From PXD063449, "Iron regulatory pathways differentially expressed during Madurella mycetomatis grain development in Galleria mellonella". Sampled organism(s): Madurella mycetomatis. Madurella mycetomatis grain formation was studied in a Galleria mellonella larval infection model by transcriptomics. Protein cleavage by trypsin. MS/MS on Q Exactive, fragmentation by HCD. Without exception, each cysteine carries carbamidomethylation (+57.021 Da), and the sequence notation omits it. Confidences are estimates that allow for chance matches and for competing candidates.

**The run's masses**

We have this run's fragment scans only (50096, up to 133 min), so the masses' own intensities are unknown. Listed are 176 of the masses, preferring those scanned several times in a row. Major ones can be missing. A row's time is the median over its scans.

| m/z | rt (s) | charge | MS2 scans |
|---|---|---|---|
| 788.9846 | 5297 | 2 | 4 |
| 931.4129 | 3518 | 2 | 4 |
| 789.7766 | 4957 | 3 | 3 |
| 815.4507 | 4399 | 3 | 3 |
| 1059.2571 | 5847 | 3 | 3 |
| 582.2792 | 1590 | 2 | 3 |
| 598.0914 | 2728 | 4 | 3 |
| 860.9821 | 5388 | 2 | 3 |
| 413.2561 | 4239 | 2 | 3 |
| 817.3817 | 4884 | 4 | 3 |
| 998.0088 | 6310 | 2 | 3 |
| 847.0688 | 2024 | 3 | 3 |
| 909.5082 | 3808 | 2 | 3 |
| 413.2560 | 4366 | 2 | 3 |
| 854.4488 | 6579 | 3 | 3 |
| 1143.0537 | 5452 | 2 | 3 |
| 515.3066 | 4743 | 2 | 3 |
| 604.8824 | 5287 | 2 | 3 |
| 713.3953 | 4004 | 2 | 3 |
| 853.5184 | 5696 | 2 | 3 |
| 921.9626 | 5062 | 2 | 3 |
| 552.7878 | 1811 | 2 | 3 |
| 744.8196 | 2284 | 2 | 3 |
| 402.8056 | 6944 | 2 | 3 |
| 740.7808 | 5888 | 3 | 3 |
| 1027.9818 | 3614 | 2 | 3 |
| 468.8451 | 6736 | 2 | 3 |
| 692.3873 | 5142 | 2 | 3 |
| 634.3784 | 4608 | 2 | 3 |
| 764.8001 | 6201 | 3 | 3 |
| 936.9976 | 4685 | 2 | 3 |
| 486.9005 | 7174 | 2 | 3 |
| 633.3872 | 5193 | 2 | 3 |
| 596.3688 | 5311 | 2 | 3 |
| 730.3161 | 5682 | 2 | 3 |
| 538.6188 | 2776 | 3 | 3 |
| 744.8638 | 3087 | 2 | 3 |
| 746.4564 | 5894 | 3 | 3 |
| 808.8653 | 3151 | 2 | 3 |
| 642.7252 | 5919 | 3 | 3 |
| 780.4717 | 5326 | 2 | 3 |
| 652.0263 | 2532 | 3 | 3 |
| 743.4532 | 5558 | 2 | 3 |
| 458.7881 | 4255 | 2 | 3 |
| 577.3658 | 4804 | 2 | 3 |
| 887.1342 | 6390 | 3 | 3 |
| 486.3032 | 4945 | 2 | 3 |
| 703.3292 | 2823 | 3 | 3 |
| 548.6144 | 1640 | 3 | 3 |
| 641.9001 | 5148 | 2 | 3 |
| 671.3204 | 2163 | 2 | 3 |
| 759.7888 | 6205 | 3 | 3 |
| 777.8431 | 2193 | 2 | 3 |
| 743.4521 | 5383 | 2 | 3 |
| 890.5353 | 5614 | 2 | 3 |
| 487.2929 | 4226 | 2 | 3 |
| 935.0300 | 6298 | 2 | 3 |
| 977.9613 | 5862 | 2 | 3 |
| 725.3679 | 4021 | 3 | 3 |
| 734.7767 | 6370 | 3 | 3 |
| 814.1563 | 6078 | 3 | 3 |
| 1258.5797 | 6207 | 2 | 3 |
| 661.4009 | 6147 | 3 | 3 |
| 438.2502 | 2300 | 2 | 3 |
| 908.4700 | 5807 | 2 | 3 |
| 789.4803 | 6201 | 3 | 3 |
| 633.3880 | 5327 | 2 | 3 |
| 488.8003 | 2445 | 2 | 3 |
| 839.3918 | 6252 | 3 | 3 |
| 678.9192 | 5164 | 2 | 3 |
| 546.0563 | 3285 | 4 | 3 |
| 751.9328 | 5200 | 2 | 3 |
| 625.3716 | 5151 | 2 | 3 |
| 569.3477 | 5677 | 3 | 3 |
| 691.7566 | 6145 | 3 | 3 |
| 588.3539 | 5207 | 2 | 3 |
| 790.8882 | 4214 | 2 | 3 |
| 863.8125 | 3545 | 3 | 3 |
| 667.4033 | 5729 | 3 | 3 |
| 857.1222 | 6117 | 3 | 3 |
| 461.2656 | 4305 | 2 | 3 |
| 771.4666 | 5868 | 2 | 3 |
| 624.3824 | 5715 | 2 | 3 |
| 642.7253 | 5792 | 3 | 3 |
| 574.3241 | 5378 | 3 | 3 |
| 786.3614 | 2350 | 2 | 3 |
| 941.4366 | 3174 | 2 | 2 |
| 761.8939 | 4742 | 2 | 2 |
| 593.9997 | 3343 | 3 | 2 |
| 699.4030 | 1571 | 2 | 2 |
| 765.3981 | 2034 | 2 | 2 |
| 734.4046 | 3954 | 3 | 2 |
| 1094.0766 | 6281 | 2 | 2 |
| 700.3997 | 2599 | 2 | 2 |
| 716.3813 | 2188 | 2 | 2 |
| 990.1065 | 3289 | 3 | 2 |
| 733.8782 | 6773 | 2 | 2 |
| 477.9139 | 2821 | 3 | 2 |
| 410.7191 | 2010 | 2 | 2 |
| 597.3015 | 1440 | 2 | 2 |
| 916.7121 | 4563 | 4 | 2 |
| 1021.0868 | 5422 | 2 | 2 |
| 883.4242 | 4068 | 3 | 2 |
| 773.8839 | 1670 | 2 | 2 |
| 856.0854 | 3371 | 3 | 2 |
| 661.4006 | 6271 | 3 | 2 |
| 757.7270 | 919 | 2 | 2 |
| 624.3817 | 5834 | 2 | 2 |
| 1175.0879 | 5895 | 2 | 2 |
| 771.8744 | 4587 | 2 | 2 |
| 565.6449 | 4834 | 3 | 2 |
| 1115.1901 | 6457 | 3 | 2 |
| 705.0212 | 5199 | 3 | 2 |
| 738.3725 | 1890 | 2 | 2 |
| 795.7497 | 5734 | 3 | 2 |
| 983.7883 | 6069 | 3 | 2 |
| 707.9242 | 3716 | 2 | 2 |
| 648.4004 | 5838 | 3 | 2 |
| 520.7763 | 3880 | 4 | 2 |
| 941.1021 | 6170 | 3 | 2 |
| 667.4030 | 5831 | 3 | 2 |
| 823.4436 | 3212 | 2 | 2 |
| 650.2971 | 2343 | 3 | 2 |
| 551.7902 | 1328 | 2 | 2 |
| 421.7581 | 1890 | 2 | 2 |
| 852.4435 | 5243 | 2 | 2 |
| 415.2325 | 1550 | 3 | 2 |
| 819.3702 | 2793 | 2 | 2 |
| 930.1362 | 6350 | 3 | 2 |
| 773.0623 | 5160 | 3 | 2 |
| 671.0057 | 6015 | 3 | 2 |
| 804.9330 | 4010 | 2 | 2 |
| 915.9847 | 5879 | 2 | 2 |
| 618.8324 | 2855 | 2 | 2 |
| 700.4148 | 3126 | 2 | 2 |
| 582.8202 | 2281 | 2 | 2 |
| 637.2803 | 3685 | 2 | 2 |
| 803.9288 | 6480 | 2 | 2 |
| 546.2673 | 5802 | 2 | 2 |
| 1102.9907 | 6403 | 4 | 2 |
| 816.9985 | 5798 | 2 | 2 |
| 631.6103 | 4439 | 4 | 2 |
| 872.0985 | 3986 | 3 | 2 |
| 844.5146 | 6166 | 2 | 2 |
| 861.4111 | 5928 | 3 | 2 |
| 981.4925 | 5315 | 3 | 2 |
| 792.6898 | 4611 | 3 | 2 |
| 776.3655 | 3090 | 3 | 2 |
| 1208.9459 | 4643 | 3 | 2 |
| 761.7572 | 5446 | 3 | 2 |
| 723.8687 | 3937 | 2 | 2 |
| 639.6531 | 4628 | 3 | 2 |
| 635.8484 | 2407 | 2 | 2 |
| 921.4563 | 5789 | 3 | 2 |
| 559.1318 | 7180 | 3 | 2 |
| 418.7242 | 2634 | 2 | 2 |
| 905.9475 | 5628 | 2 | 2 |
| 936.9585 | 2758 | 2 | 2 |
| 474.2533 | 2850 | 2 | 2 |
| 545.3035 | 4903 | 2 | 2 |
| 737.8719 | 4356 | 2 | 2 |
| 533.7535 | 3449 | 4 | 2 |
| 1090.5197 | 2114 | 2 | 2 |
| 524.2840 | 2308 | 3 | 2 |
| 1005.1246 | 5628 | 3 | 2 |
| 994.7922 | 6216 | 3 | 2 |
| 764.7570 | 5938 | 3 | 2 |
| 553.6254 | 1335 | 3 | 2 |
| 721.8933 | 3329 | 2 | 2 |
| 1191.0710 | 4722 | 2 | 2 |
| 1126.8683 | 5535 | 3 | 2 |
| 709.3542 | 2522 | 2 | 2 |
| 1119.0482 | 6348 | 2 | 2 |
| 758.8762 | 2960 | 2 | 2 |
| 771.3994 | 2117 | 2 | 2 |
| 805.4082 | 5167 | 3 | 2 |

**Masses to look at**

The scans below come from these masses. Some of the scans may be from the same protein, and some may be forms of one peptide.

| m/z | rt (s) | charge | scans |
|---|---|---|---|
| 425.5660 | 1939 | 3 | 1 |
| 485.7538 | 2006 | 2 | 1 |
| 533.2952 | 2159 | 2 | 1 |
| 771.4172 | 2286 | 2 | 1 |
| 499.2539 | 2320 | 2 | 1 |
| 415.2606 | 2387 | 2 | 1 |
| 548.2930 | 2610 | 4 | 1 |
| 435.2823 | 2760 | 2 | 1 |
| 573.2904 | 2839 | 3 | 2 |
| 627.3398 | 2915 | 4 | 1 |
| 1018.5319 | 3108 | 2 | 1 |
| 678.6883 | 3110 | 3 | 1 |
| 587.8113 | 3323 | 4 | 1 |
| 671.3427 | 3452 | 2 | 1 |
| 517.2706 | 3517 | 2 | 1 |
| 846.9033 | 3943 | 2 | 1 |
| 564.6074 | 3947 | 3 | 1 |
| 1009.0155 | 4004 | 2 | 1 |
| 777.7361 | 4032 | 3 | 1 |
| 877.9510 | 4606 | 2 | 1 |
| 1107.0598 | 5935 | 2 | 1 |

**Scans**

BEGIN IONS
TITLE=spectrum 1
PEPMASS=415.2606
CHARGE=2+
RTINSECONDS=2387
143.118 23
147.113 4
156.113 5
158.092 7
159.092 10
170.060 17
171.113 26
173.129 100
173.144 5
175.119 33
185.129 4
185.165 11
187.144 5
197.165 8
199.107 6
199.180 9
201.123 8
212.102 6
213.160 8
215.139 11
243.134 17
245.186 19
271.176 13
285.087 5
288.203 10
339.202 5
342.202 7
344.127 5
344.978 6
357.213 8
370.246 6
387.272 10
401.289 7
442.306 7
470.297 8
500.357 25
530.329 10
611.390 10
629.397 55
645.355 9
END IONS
Top candidate: SIELVIR
Confidence: 90%
Protein: Importin-11 (MMYC01_209008, A0A175VT36)
Peak identities: 158.092: y(1)-17 | 173.129: a(2) | 175.119: y(1) | 185.165: internal LV-28 | 201.123: b(2) | 213.160: internal LV | 215.139: internal IE-28 | 243.134: internal IE | 271.176: y(2)-17 | 288.203: y(2) | 342.202: internal ELV | 370.246: y(3)-17 | 387.272: y(3) | 500.357: y(4) | 611.390: y(5)-18 | 629.397: y(5)

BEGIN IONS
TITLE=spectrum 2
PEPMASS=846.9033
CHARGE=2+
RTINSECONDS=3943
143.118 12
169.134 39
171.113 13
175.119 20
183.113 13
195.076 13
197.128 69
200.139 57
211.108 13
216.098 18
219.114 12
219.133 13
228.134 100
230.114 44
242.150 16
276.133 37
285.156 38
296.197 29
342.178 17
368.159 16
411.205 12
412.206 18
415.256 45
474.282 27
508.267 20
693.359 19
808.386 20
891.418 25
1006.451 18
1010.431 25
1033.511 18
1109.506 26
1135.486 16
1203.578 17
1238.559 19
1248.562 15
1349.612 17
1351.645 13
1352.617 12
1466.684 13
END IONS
Top candidate: TQLTLEDACADLWR as its M+1 isotope
Confidence: 90%
Protein: UDP-glucose 4-epimerase (MMYC01_205873, A0A175W562)
Peak identities: 175.119: y(1) | 230.114: b(2) | 474.282: y(3) | 891.418: y(7) | 1006.451: y(8) | 1135.486: y(9) | 1248.562: y(10) | 1349.612: y(11)

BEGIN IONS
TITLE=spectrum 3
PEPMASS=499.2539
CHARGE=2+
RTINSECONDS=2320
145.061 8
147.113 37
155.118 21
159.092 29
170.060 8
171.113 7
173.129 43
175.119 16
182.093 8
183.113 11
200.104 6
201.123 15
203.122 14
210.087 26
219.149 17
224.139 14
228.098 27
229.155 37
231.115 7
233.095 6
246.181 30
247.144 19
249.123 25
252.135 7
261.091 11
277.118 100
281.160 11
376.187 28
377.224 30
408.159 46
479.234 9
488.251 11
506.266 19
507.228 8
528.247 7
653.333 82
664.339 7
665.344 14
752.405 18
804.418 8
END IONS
Top candidate: GSTVFEMVK
Confidence: 99%
Protein: UDP-glucose 4-epimerase (MMYC01_205873, A0A175W562)
Peak identities: 145.061: b(2) | 147.113: y(1) | 228.098: b(3)-18 | 229.155: y(2)-17 | 246.181: y(2) | 376.187: internal VFE | 377.224: y(3) | 408.159: internal FEM | 488.251: y(4)-18 | 506.266: y(4) | 507.228: internal VFEM | 653.333: y(5) | 752.405: y(6)

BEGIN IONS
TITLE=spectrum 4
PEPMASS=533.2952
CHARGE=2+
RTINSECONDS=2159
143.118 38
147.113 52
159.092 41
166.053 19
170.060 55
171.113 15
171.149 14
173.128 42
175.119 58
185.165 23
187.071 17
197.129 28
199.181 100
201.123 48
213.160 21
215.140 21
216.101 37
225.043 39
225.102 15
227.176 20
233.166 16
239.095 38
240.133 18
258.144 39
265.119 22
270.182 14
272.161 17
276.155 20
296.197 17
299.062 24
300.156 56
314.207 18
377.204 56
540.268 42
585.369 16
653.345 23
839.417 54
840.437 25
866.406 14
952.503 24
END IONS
Top candidate: LLGEIYTEK
Confidence: 99%
Protein: Importin-11 (MMYC01_209008, A0A175VT36)
Peak identities: 147.113: y(1) | 199.181: a(2) | 227.176: b(2) | 258.144: y(2)-18 | 276.155: y(2) | 300.156: internal LGE | 377.204: y(3) | 540.268: y(4) | 653.345: y(5) | 839.417: y(7) | 952.503: y(8)

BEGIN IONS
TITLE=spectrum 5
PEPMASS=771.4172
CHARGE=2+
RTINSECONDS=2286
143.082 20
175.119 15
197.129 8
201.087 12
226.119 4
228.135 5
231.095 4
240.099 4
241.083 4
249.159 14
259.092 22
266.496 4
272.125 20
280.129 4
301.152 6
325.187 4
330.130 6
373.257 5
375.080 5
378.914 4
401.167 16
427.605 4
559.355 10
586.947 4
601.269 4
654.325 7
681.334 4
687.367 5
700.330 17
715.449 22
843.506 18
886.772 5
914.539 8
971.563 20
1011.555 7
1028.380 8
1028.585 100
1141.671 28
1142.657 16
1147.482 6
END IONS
Top candidate: AAEEIGGAQGVSVVVR
Confidence: 99%
Protein: Importin-11 (MMYC01_209008, A0A175VT36)
Peak identities: 143.082: b(2) | 175.119: y(1) | 201.087: internal AE | 228.135: internal IGG | 241.083: internal EE-18 | 259.092: internal EE | 272.125: b(3) | 330.130: internal AEE | 373.257: y(3) | 401.167: b(4) | 559.355: y(5) | 715.449: y(7) | 843.506: y(8) | 914.539: y(9) | 971.563: y(10) | 1011.555: y(11)-17 | 1028.585: y(11) | 1141.671: y(12)

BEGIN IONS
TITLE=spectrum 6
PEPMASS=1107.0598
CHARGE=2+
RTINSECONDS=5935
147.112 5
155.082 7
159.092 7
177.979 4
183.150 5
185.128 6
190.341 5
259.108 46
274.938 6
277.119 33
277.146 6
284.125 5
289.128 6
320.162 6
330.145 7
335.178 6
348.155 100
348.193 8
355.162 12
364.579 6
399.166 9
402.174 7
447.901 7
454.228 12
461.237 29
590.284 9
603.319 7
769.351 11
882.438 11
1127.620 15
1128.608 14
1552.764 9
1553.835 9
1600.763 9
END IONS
Top candidate: [Acetyl]-SFAIEAPGEAAPLNEWELVK
Confidence: 90%
Protein: Importin-11 (MMYC01_209008, A0A175VT36)
Peak identities: 147.112: y(1) | 155.082: internal PG | 159.092: Imm-W | 185.128: internal AI | 259.108: b(2)-18 | 277.119: b(2) | 284.125: internal PGE | 320.162: a(3) | 330.145: b(3)-18 | 348.155: b(3) | 355.162: internal EAPG | 454.228: internal PLNE | 461.237: b(4) | 590.284: b(5) | 769.351: internal PLNEWE | 1127.620: y(9)

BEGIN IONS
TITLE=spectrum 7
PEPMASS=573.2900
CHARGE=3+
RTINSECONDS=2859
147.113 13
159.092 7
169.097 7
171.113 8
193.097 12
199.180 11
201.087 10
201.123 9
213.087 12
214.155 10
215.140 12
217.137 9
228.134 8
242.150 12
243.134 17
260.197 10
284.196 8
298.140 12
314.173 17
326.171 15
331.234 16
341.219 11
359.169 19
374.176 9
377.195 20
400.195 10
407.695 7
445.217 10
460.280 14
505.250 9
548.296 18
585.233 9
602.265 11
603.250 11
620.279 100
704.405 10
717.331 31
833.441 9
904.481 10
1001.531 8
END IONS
Top candidate: GYRQDPPAEMLEALK
Confidence: 99%
Protein: UDP-glucose 4-epimerase (MMYC01_205873, A0A175W562)
Peak identities: 147.113: y(1) | 169.097: internal PA | 193.097: a(2) | 201.087: internal AE | 213.087: internal DP | 215.140: internal LE-28 | 243.134: internal LE | 260.197: y(2) | 298.140: internal PAE | 314.173: internal LEA | 331.234: y(3) | 359.169: b(6)^2 | 374.176: internal EML | 377.195: b(3) | 400.195: internal RQD | 407.695: b(7)^2 | 460.280: y(4) | 505.250: b(4) | 602.265: b(5)-18 | 603.250: b(5)-17 | 620.279: b(5) | 704.405: y(6) | 717.331: b(6) | 833.441: y(7) | 904.481: y(8) | 1001.531: y(9)

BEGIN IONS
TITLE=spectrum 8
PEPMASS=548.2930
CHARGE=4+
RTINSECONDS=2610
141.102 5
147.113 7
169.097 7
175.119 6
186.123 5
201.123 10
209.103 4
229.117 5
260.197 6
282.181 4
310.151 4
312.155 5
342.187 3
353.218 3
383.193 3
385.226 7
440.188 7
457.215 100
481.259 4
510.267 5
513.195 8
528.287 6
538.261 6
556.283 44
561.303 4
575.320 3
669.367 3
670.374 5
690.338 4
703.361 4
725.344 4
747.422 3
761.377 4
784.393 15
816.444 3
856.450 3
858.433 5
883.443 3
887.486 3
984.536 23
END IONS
Top candidate: RQGDVLDLTAHPALANEELK
Confidence: 99%
Protein: UDP-glucose 4-epimerase (MMYC01_205873, A0A175W562)
Peak identities: 141.102: internal PA-28 | 147.113: y(1) | 169.097: internal PA | 201.123: internal LD-28 | 209.103: internal AH | 229.117: internal LD | 260.197: y(2) | 282.181: internal PAL | 310.151: internal TAH | 342.187: b(3) | 353.218: internal PALA | 440.188: b(4)-17 | 457.215: b(4) | 528.287: a(5) | 556.283: b(5) | 561.303: y(10)^2 | 669.367: b(6) | 703.361: y(6) | 784.393: b(7) | 816.444: y(7) | 887.486: y(8) | 984.536: y(9)
Apparently also in the isolation window: KEELVALPADATLDR, charge 3, m/z 547.63; its peaks: 175.119: y(1) | 670.374: b(6) | 690.338: y(6) | 761.377: y(7) | 858.433: y(8)

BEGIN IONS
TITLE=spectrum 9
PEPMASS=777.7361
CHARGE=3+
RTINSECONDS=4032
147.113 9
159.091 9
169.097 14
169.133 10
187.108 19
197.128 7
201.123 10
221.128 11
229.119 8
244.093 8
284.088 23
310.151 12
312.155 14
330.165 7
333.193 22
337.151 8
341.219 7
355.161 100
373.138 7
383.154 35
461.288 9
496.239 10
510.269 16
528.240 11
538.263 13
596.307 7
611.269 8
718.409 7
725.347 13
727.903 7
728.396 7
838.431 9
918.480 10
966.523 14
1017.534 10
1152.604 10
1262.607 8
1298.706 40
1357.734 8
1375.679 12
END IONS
Top candidate: [Gln->pyro-Glu]-QGDVLDLTAHPALANEELKWK
Confidence: 90%
Protein: UDP-glucose 4-epimerase (MMYC01_205873, A0A175W562)
Peak identities: 147.113: y(1) | 159.091: Imm-W | 284.088: b(3) | 310.151: internal TAH | 312.155: internal DLT-18 | 330.165: internal DLT | 333.193: y(2) | 355.161: a(4) | 373.138: internal NEE | 383.154: b(4) | 461.288: y(3) | 496.239: b(5) | 596.307: internal PALANE | 611.269: b(6) | 918.480: y(16)^2 | 966.523: y(17)-17^2 | 1017.534: y(8) | 1298.706: y(11)

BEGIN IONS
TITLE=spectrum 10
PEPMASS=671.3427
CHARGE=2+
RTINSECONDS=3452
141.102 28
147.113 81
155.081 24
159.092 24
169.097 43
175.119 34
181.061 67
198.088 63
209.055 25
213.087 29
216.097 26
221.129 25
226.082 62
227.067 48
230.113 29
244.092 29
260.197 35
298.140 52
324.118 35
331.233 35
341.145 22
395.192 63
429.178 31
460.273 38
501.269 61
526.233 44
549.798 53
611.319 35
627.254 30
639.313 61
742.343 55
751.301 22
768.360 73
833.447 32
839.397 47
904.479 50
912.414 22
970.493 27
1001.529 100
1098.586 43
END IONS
Relative to scan 7, the neutral mass is about 376.18 Da lighter. Recurring here: scan 7's y(1), y(2), y(3), y(4), y(7), y(8) and y(9). Moved by the same mass: that scan's b(6) to 341.145 (b(3) here).
Top candidate: QDPPAEMLEALK
Confidence: 99%
Protein: UDP-glucose 4-epimerase (MMYC01_205873, A0A175W562)
Peak identities: 141.102: internal PA-28 | 147.113: y(1) | 169.097: internal PA | 213.087: internal DP | 216.097: a(2) | 226.082: b(2)-18 | 227.067: b(2)-17 | 244.092: b(2) | 260.197: y(2) | 298.140: internal PAE | 324.118: b(3)-17 | 331.233: y(3) | 341.145: b(3) | 395.192: internal PPAE | 429.178: internal PAEM | 460.273: y(4) | 501.269: y(9)^2 | 526.233: internal PPAEM | 549.798: y(10)^2 | 639.313: internal PPAEML | 751.301: b(7)-18 | 833.447: y(7) | 904.479: y(8) | 1001.529: y(9) | 1098.586: y(10)

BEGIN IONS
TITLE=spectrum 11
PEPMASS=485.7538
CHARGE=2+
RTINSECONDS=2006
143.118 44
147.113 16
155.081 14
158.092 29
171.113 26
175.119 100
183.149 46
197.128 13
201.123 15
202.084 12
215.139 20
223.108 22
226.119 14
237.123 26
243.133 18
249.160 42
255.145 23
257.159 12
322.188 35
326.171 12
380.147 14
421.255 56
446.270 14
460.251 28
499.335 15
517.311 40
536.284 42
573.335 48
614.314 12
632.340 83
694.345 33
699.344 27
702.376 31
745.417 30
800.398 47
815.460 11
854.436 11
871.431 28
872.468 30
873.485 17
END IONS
Top candidate: VATYDFVR
Confidence: 99%
Protein: Importin-11 (MMYC01_209008, A0A175VT36)
Peak identities: 143.118: a(2) | 158.092: y(1)-17 | 171.113: b(2) | 175.119: y(1) | 257.159: y(2)-17 | 380.147: internal TYD | 421.255: y(3) | 536.284: y(4) | 699.344: y(5) | 800.398: y(6) | 871.431: y(7)

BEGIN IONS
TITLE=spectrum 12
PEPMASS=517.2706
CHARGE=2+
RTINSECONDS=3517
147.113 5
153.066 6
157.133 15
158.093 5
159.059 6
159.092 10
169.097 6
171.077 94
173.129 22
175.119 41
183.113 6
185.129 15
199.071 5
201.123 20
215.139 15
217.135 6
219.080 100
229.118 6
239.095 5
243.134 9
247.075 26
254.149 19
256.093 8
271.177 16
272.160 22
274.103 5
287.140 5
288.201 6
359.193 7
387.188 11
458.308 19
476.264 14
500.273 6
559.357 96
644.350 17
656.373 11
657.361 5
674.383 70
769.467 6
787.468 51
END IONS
Top candidate: DMLDTGLLR
Confidence: 99%
Protein: Importin-11 (MMYC01_209008, A0A175VT36)
Peak identities: 158.093: y(1)-17 | 175.119: y(1) | 201.123: internal LD-28 | 219.080: a(2) | 229.118: internal LD | 247.075: b(2) | 254.149: internal TGL-18 | 256.093: internal DTG-18 | 271.177: y(2)-17 | 272.160: internal TGL | 274.103: internal DTG | 288.201: y(2) | 387.188: internal LDTG | 458.308: y(4) | 559.357: y(5) | 656.373: y(6)-18 | 657.361: y(6)-17 | 674.383: y(6) | 787.468: y(7)

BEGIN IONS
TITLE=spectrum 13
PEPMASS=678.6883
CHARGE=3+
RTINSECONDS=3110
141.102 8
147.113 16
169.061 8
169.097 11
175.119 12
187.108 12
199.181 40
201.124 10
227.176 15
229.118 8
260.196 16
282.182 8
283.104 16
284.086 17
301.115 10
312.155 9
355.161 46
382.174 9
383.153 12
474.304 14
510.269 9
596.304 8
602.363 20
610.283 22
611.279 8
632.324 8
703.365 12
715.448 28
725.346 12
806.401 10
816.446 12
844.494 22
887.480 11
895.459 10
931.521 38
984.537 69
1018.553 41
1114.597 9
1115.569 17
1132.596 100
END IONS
Relative to scan 8, this peptide measures about 156.10 Da lighter. The peaks in common include that scan's y(1), y(2), y(6), y(7), y(8) and y(9). Shifted by that mass: scan 8's b(4) to 301.115 (b(3) here).
Top candidate: QGDVLDLTAHPALANEELK
Confidence: 90%
Protein: UDP-glucose 4-epimerase (MMYC01_205873, A0A175W562)
Peak identities: 147.113: y(1) | 169.061: b(2)-17 | 260.196: y(2) | 282.182: internal PAL | 283.104: b(3)-18 | 284.086: b(3)-17 | 301.115: b(3) | 382.174: b(4)-18 | 383.153: b(4)-17 | 596.304: internal PALANE | 610.283: b(6)-18 | 632.324: y(5) | 703.365: y(6) | 816.446: y(7) | 887.480: y(8) | 895.459: b(9)-18 | 984.537: y(9)

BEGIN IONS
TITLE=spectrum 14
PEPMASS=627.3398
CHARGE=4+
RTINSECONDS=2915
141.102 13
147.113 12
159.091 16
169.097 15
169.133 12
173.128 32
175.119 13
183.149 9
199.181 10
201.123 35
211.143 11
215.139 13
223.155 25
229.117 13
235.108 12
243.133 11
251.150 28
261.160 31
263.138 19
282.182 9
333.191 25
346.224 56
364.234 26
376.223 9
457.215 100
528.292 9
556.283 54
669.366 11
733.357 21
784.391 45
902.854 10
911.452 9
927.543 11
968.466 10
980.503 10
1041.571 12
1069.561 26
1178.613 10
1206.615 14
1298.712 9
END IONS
Top candidate: RQGDVLDLTAHPALANEELKWK as its M+2 isotope
Confidence: 90%
Protein: UDP-glucose 4-epimerase (MMYC01_205873, A0A175W562)
Peak identities: 147.113: y(1) | 159.091: Imm-W | 282.182: internal PAL | 333.191: y(2) | 457.215: b(4) | 556.283: b(5) | 669.366: b(6) | 784.391: b(7) | 1041.571: a(10) | 1069.561: b(10) | 1206.615: b(11) | 1298.712: y(11)

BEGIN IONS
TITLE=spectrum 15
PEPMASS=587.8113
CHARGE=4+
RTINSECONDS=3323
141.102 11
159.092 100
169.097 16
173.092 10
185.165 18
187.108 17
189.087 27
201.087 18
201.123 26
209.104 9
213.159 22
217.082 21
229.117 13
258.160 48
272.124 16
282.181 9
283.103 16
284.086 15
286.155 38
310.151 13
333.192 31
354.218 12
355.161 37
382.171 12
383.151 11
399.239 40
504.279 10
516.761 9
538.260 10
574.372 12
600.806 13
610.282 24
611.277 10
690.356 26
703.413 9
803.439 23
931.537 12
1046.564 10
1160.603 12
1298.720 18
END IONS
Top candidate: QGDVLDLTAHPALANEELKWK
Confidence: 60%
Protein: UDP-glucose 4-epimerase (MMYC01_205873, A0A175W562), if the peptide is right
Peak identities: 159.092: Imm-W | 272.124: internal GDV | 282.181: internal PAL | 283.103: b(3)-18 | 284.086: b(3)-17 | 310.151: internal TAH | 333.192: y(2) | 382.171: b(4)-18 | 383.151: b(4)-17 | 516.761: b(10)-18^2 | 574.372: y(4) | 600.806: b(12)-18^2 | 610.282: b(6)-18 | 611.277: b(6)-17 | 703.413: y(5) | 1298.720: y(11)

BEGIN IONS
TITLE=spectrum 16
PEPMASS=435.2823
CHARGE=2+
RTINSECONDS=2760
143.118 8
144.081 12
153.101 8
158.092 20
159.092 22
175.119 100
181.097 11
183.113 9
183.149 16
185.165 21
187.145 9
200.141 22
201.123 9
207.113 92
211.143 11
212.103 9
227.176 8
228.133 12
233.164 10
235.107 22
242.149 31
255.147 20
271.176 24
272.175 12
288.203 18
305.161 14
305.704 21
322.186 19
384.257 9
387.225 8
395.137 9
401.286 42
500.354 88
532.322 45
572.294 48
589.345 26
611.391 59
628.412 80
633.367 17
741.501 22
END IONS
Top candidate: GALQVLLR
Confidence: 99%
Protein: Importin-11 (MMYC01_209008, A0A175VT36)
Peak identities: 158.092: y(1)-17 | 175.119: y(1) | 227.176: internal LL | 228.133: internal QV | 242.149: b(3) | 271.176: y(2)-17 | 288.203: y(2) | 384.257: y(3)-17 | 401.286: y(3) | 500.354: y(4) | 611.391: y(5)-17 | 628.412: y(5) | 741.501: y(6)

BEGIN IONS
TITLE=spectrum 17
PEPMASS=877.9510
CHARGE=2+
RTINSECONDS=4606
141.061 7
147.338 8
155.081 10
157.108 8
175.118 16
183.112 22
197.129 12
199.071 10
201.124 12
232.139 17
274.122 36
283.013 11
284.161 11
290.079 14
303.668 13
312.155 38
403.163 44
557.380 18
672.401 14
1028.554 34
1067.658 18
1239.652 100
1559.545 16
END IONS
Top candidate: LCELPNPMQDLVLGR
Confidence: 99%
Protein: Importin-11 (MMYC01_209008, A0A175VT36)
Peak identities: 157.108: y(1)-18 | 175.118: y(1) | 232.139: y(2) | 274.122: b(2) | 290.079: internal CE | 403.163: b(3) | 557.380: y(5) | 672.401: y(6) | 1028.554: y(9) | 1239.652: y(11)

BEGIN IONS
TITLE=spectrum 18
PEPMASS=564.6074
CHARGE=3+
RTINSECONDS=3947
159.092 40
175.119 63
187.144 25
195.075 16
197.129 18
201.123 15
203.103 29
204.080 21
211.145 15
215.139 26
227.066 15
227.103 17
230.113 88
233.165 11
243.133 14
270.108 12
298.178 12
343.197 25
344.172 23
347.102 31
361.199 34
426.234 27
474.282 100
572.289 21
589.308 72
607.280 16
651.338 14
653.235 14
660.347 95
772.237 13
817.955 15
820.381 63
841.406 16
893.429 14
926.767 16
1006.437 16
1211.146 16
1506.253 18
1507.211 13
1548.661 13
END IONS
Top candidate: TQLTLEDACADLWR
Confidence: 99%
Protein: UDP-glucose 4-epimerase (MMYC01_205873, A0A175W562)
Peak identities: 159.092: Imm-W | 175.119: y(1) | 187.144: internal LT-28 | 197.129: internal LT-18 | 215.139: internal LT | 230.113: b(2) | 243.133: internal LE | 343.197: b(3) | 344.172: y(2)-17 | 347.102: internal DAC | 361.199: y(2) | 426.234: b(4)-18 | 474.282: y(3) | 589.308: y(4) | 660.347: y(5) | 820.381: y(6) | 1006.437: y(8)

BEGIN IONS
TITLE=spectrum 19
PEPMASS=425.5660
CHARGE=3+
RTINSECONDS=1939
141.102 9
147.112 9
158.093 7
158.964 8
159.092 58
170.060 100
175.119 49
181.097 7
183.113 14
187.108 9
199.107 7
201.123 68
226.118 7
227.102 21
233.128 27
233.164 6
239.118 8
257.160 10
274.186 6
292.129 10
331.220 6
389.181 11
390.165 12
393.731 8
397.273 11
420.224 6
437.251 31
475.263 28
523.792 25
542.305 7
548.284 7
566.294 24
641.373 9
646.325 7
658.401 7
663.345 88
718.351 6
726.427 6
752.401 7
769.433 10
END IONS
Top candidate: DLPYQVVERR
Confidence: 99%
Protein: UDP-glucose 4-epimerase (MMYC01_205873, A0A175W562)
Peak identities: 158.093: y(1)-17 | 175.119: y(1) | 201.123: a(2) | 331.220: y(2) | 389.181: internal PYQ | 393.731: y(6)^2 | 475.263: y(7)^2 | 523.792: y(8)^2 | 542.305: y(4)-17 | 641.373: y(5)-17 | 658.401: y(5) | 769.433: y(6)-17

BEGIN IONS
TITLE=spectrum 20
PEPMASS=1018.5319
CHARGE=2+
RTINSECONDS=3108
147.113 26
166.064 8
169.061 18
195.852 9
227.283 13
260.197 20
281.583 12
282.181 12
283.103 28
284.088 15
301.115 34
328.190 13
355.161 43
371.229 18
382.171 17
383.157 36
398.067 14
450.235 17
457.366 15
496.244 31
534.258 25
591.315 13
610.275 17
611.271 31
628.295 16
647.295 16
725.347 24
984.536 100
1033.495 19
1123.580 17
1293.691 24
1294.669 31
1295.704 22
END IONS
Top candidate: QGDVLDLTAHPALANEELK as its M+2 isotope
Confidence: 90%
Protein: UDP-glucose 4-epimerase (MMYC01_205873, A0A175W562)
Peak identities: 147.113: y(1) | 169.061: b(2)-17 | 260.197: y(2) | 282.181: internal PAL | 283.103: b(3)-18 | 284.088: b(3)-17 | 301.115: b(3) | 328.190: internal DVL | 371.229: y(3)-18 | 382.171: b(4)-18 | 383.157: b(4)-17 | 496.244: b(5)-17 | 611.271: b(6)-17 | 628.295: b(6) | 984.536: y(9) | 1033.495: b(10)-17 | 1293.691: y(12)

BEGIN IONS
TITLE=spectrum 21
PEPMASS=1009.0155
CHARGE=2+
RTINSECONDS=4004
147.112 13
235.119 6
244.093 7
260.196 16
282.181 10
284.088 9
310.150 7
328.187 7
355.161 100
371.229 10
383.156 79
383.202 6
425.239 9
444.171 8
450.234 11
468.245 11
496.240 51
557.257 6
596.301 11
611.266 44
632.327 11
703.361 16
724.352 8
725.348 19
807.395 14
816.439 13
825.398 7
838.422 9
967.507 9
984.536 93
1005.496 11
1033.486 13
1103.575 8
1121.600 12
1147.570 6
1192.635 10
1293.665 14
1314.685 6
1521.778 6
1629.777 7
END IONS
Against scan 13, this peptide measures about 17.03 Da lighter. Recurring here: scan 13's y(1), y(2), y(5), y(6), y(7) and y(9). Moved by the same mass: that scan's b(3) to 284.088.
Top candidate: [Gln->pyro-Glu]-QGDVLDLTAHPALANEELK
Confidence: 99%
Protein: UDP-glucose 4-epimerase (MMYC01_205873, A0A175W562)
Peak identities: 147.112: y(1) | 235.119: internal HP | 244.093: internal NE | 260.196: y(2) | 282.181: internal PAL | 284.088: b(3) | 310.150: internal TAH | 328.187: internal DVL | 355.161: a(4) | 371.229: y(3)-18 | 383.156: b(4) | 444.171: internal ANEE | 468.245: a(5) | 496.240: b(5) | 557.257: b(11)-17^2 | 596.301: internal PALANE | 611.266: b(6) | 632.327: y(5) | 703.361: y(6) | 724.352: b(7) | 807.395: b(8)-18 | 816.439: y(7) | 825.398: b(8) | 967.507: y(9)-17 | 984.536: y(9) | 1005.496: a(10) | 1033.486: b(10) | 1103.575: y(10)-18 | 1121.600: y(10) | 1192.635: y(11) | 1293.665: y(12) | 1314.685: b(13) | 1521.778: y(14)

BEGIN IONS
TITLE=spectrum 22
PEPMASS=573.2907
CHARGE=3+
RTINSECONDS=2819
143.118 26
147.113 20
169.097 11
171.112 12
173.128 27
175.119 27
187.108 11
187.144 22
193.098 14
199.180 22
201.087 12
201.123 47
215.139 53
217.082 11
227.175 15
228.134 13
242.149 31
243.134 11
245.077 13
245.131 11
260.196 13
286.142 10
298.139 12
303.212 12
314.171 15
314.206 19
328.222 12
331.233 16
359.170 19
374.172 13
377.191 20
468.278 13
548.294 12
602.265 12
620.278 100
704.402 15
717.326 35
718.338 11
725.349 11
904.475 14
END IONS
Same precursor as scan 7. Shared peaks include scan 7's b(5), b(6), b(6)^2, y(1), y(2), y(3), y(6) and y(8).
Top candidate: GYRQDPPAEMLEALK
Confidence: 99%
Protein: UDP-glucose 4-epimerase (MMYC01_205873, A0A175W562)
Peak identities: 147.113: y(1) | 193.098: a(2) | 260.196: y(2) | 298.139: internal PAE | 314.171: internal LEA | 314.206: y(3)-17 | 331.233: y(3) | 359.170: b(6)^2 | 374.172: internal EML | 377.191: b(3) | 602.265: b(5)-18 | 620.278: b(5) | 704.402: y(6) | 717.326: b(6) | 904.475: y(8)

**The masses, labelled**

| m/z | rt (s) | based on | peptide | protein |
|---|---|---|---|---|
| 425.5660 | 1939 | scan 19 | DLPYQVVERR | UDP-glucose 4-epimerase (A0A175W562) |
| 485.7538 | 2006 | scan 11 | VATYDFVR | Importin-11 (A0A175VT36) |
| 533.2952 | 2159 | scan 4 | LLGEIYTEK | Importin-11 (A0A175VT36) |
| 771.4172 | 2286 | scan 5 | AAEEIGGAQGVSVVVR | Importin-11 (A0A175VT36) |
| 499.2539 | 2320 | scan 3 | GSTVFEMVK | UDP-glucose 4-epimerase (A0A175W562) |
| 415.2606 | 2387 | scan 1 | SIELVIR | Importin-11 (A0A175VT36) |
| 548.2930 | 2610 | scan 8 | RQGDVLDLTAHPALANEELK | UDP-glucose 4-epimerase (A0A175W562) |
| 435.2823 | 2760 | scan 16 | GALQVLLR | Importin-11 (A0A175VT36) |
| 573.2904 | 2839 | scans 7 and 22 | GYRQDPPAEMLEALK | UDP-glucose 4-epimerase (A0A175W562) |
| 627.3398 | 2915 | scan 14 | RQGDVLDLTAHPALANEELKWK as its M+2 isotope | UDP-glucose 4-epimerase (A0A175W562) |
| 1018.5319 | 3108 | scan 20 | QGDVLDLTAHPALANEELK as its M+2 isotope | UDP-glucose 4-epimerase (A0A175W562) |
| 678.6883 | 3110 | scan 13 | QGDVLDLTAHPALANEELK | UDP-glucose 4-epimerase (A0A175W562) |
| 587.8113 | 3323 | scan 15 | QGDVLDLTAHPALANEELKWK (uncertain) | UDP-glucose 4-epimerase (A0A175W562), if the peptide is right |
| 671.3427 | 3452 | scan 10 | QDPPAEMLEALK | UDP-glucose 4-epimerase (A0A175W562) |
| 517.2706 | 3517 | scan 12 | DMLDTGLLR | Importin-11 (A0A175VT36) |
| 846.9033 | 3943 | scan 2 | TQLTLEDACADLWR as its M+1 isotope | UDP-glucose 4-epimerase (A0A175W562) |
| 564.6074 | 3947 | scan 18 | TQLTLEDACADLWR | UDP-glucose 4-epimerase (A0A175W562) |
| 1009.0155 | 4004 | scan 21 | [Gln->pyro-Glu]-QGDVLDLTAHPALANEELK | UDP-glucose 4-epimerase (A0A175W562) |
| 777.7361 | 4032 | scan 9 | [Gln->pyro-Glu]-QGDVLDLTAHPALANEELKWK | UDP-glucose 4-epimerase (A0A175W562) |
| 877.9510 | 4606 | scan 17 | LCELPNPMQDLVLGR | Importin-11 (A0A175VT36) |
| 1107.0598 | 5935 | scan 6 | [Acetyl]-SFAIEAPGEAAPLNEWELVK | Importin-11 (A0A175VT36) |

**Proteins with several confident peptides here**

- Scans 1, 4, 5, 6, 11, 12, 16 and 17: 8 peptides of Importin-11 (MMYC01_209008, A0A175VT36). These scans cover residues 2-21, 160-167, 194-202, 797-828, 921-935 and 994-1001 of its 1044 residues.
- Scans 2, 3, 7, 8, 9, 10, 13, 14, 18, 19, 20, 21 and 22: 9 peptides of UDP-glucose 4-epimerase (MMYC01_205873, A0A175W562). These scans cover residues 285-293, 302-346 and 354-368 of its 372 residues. Scan 15 may belong here too.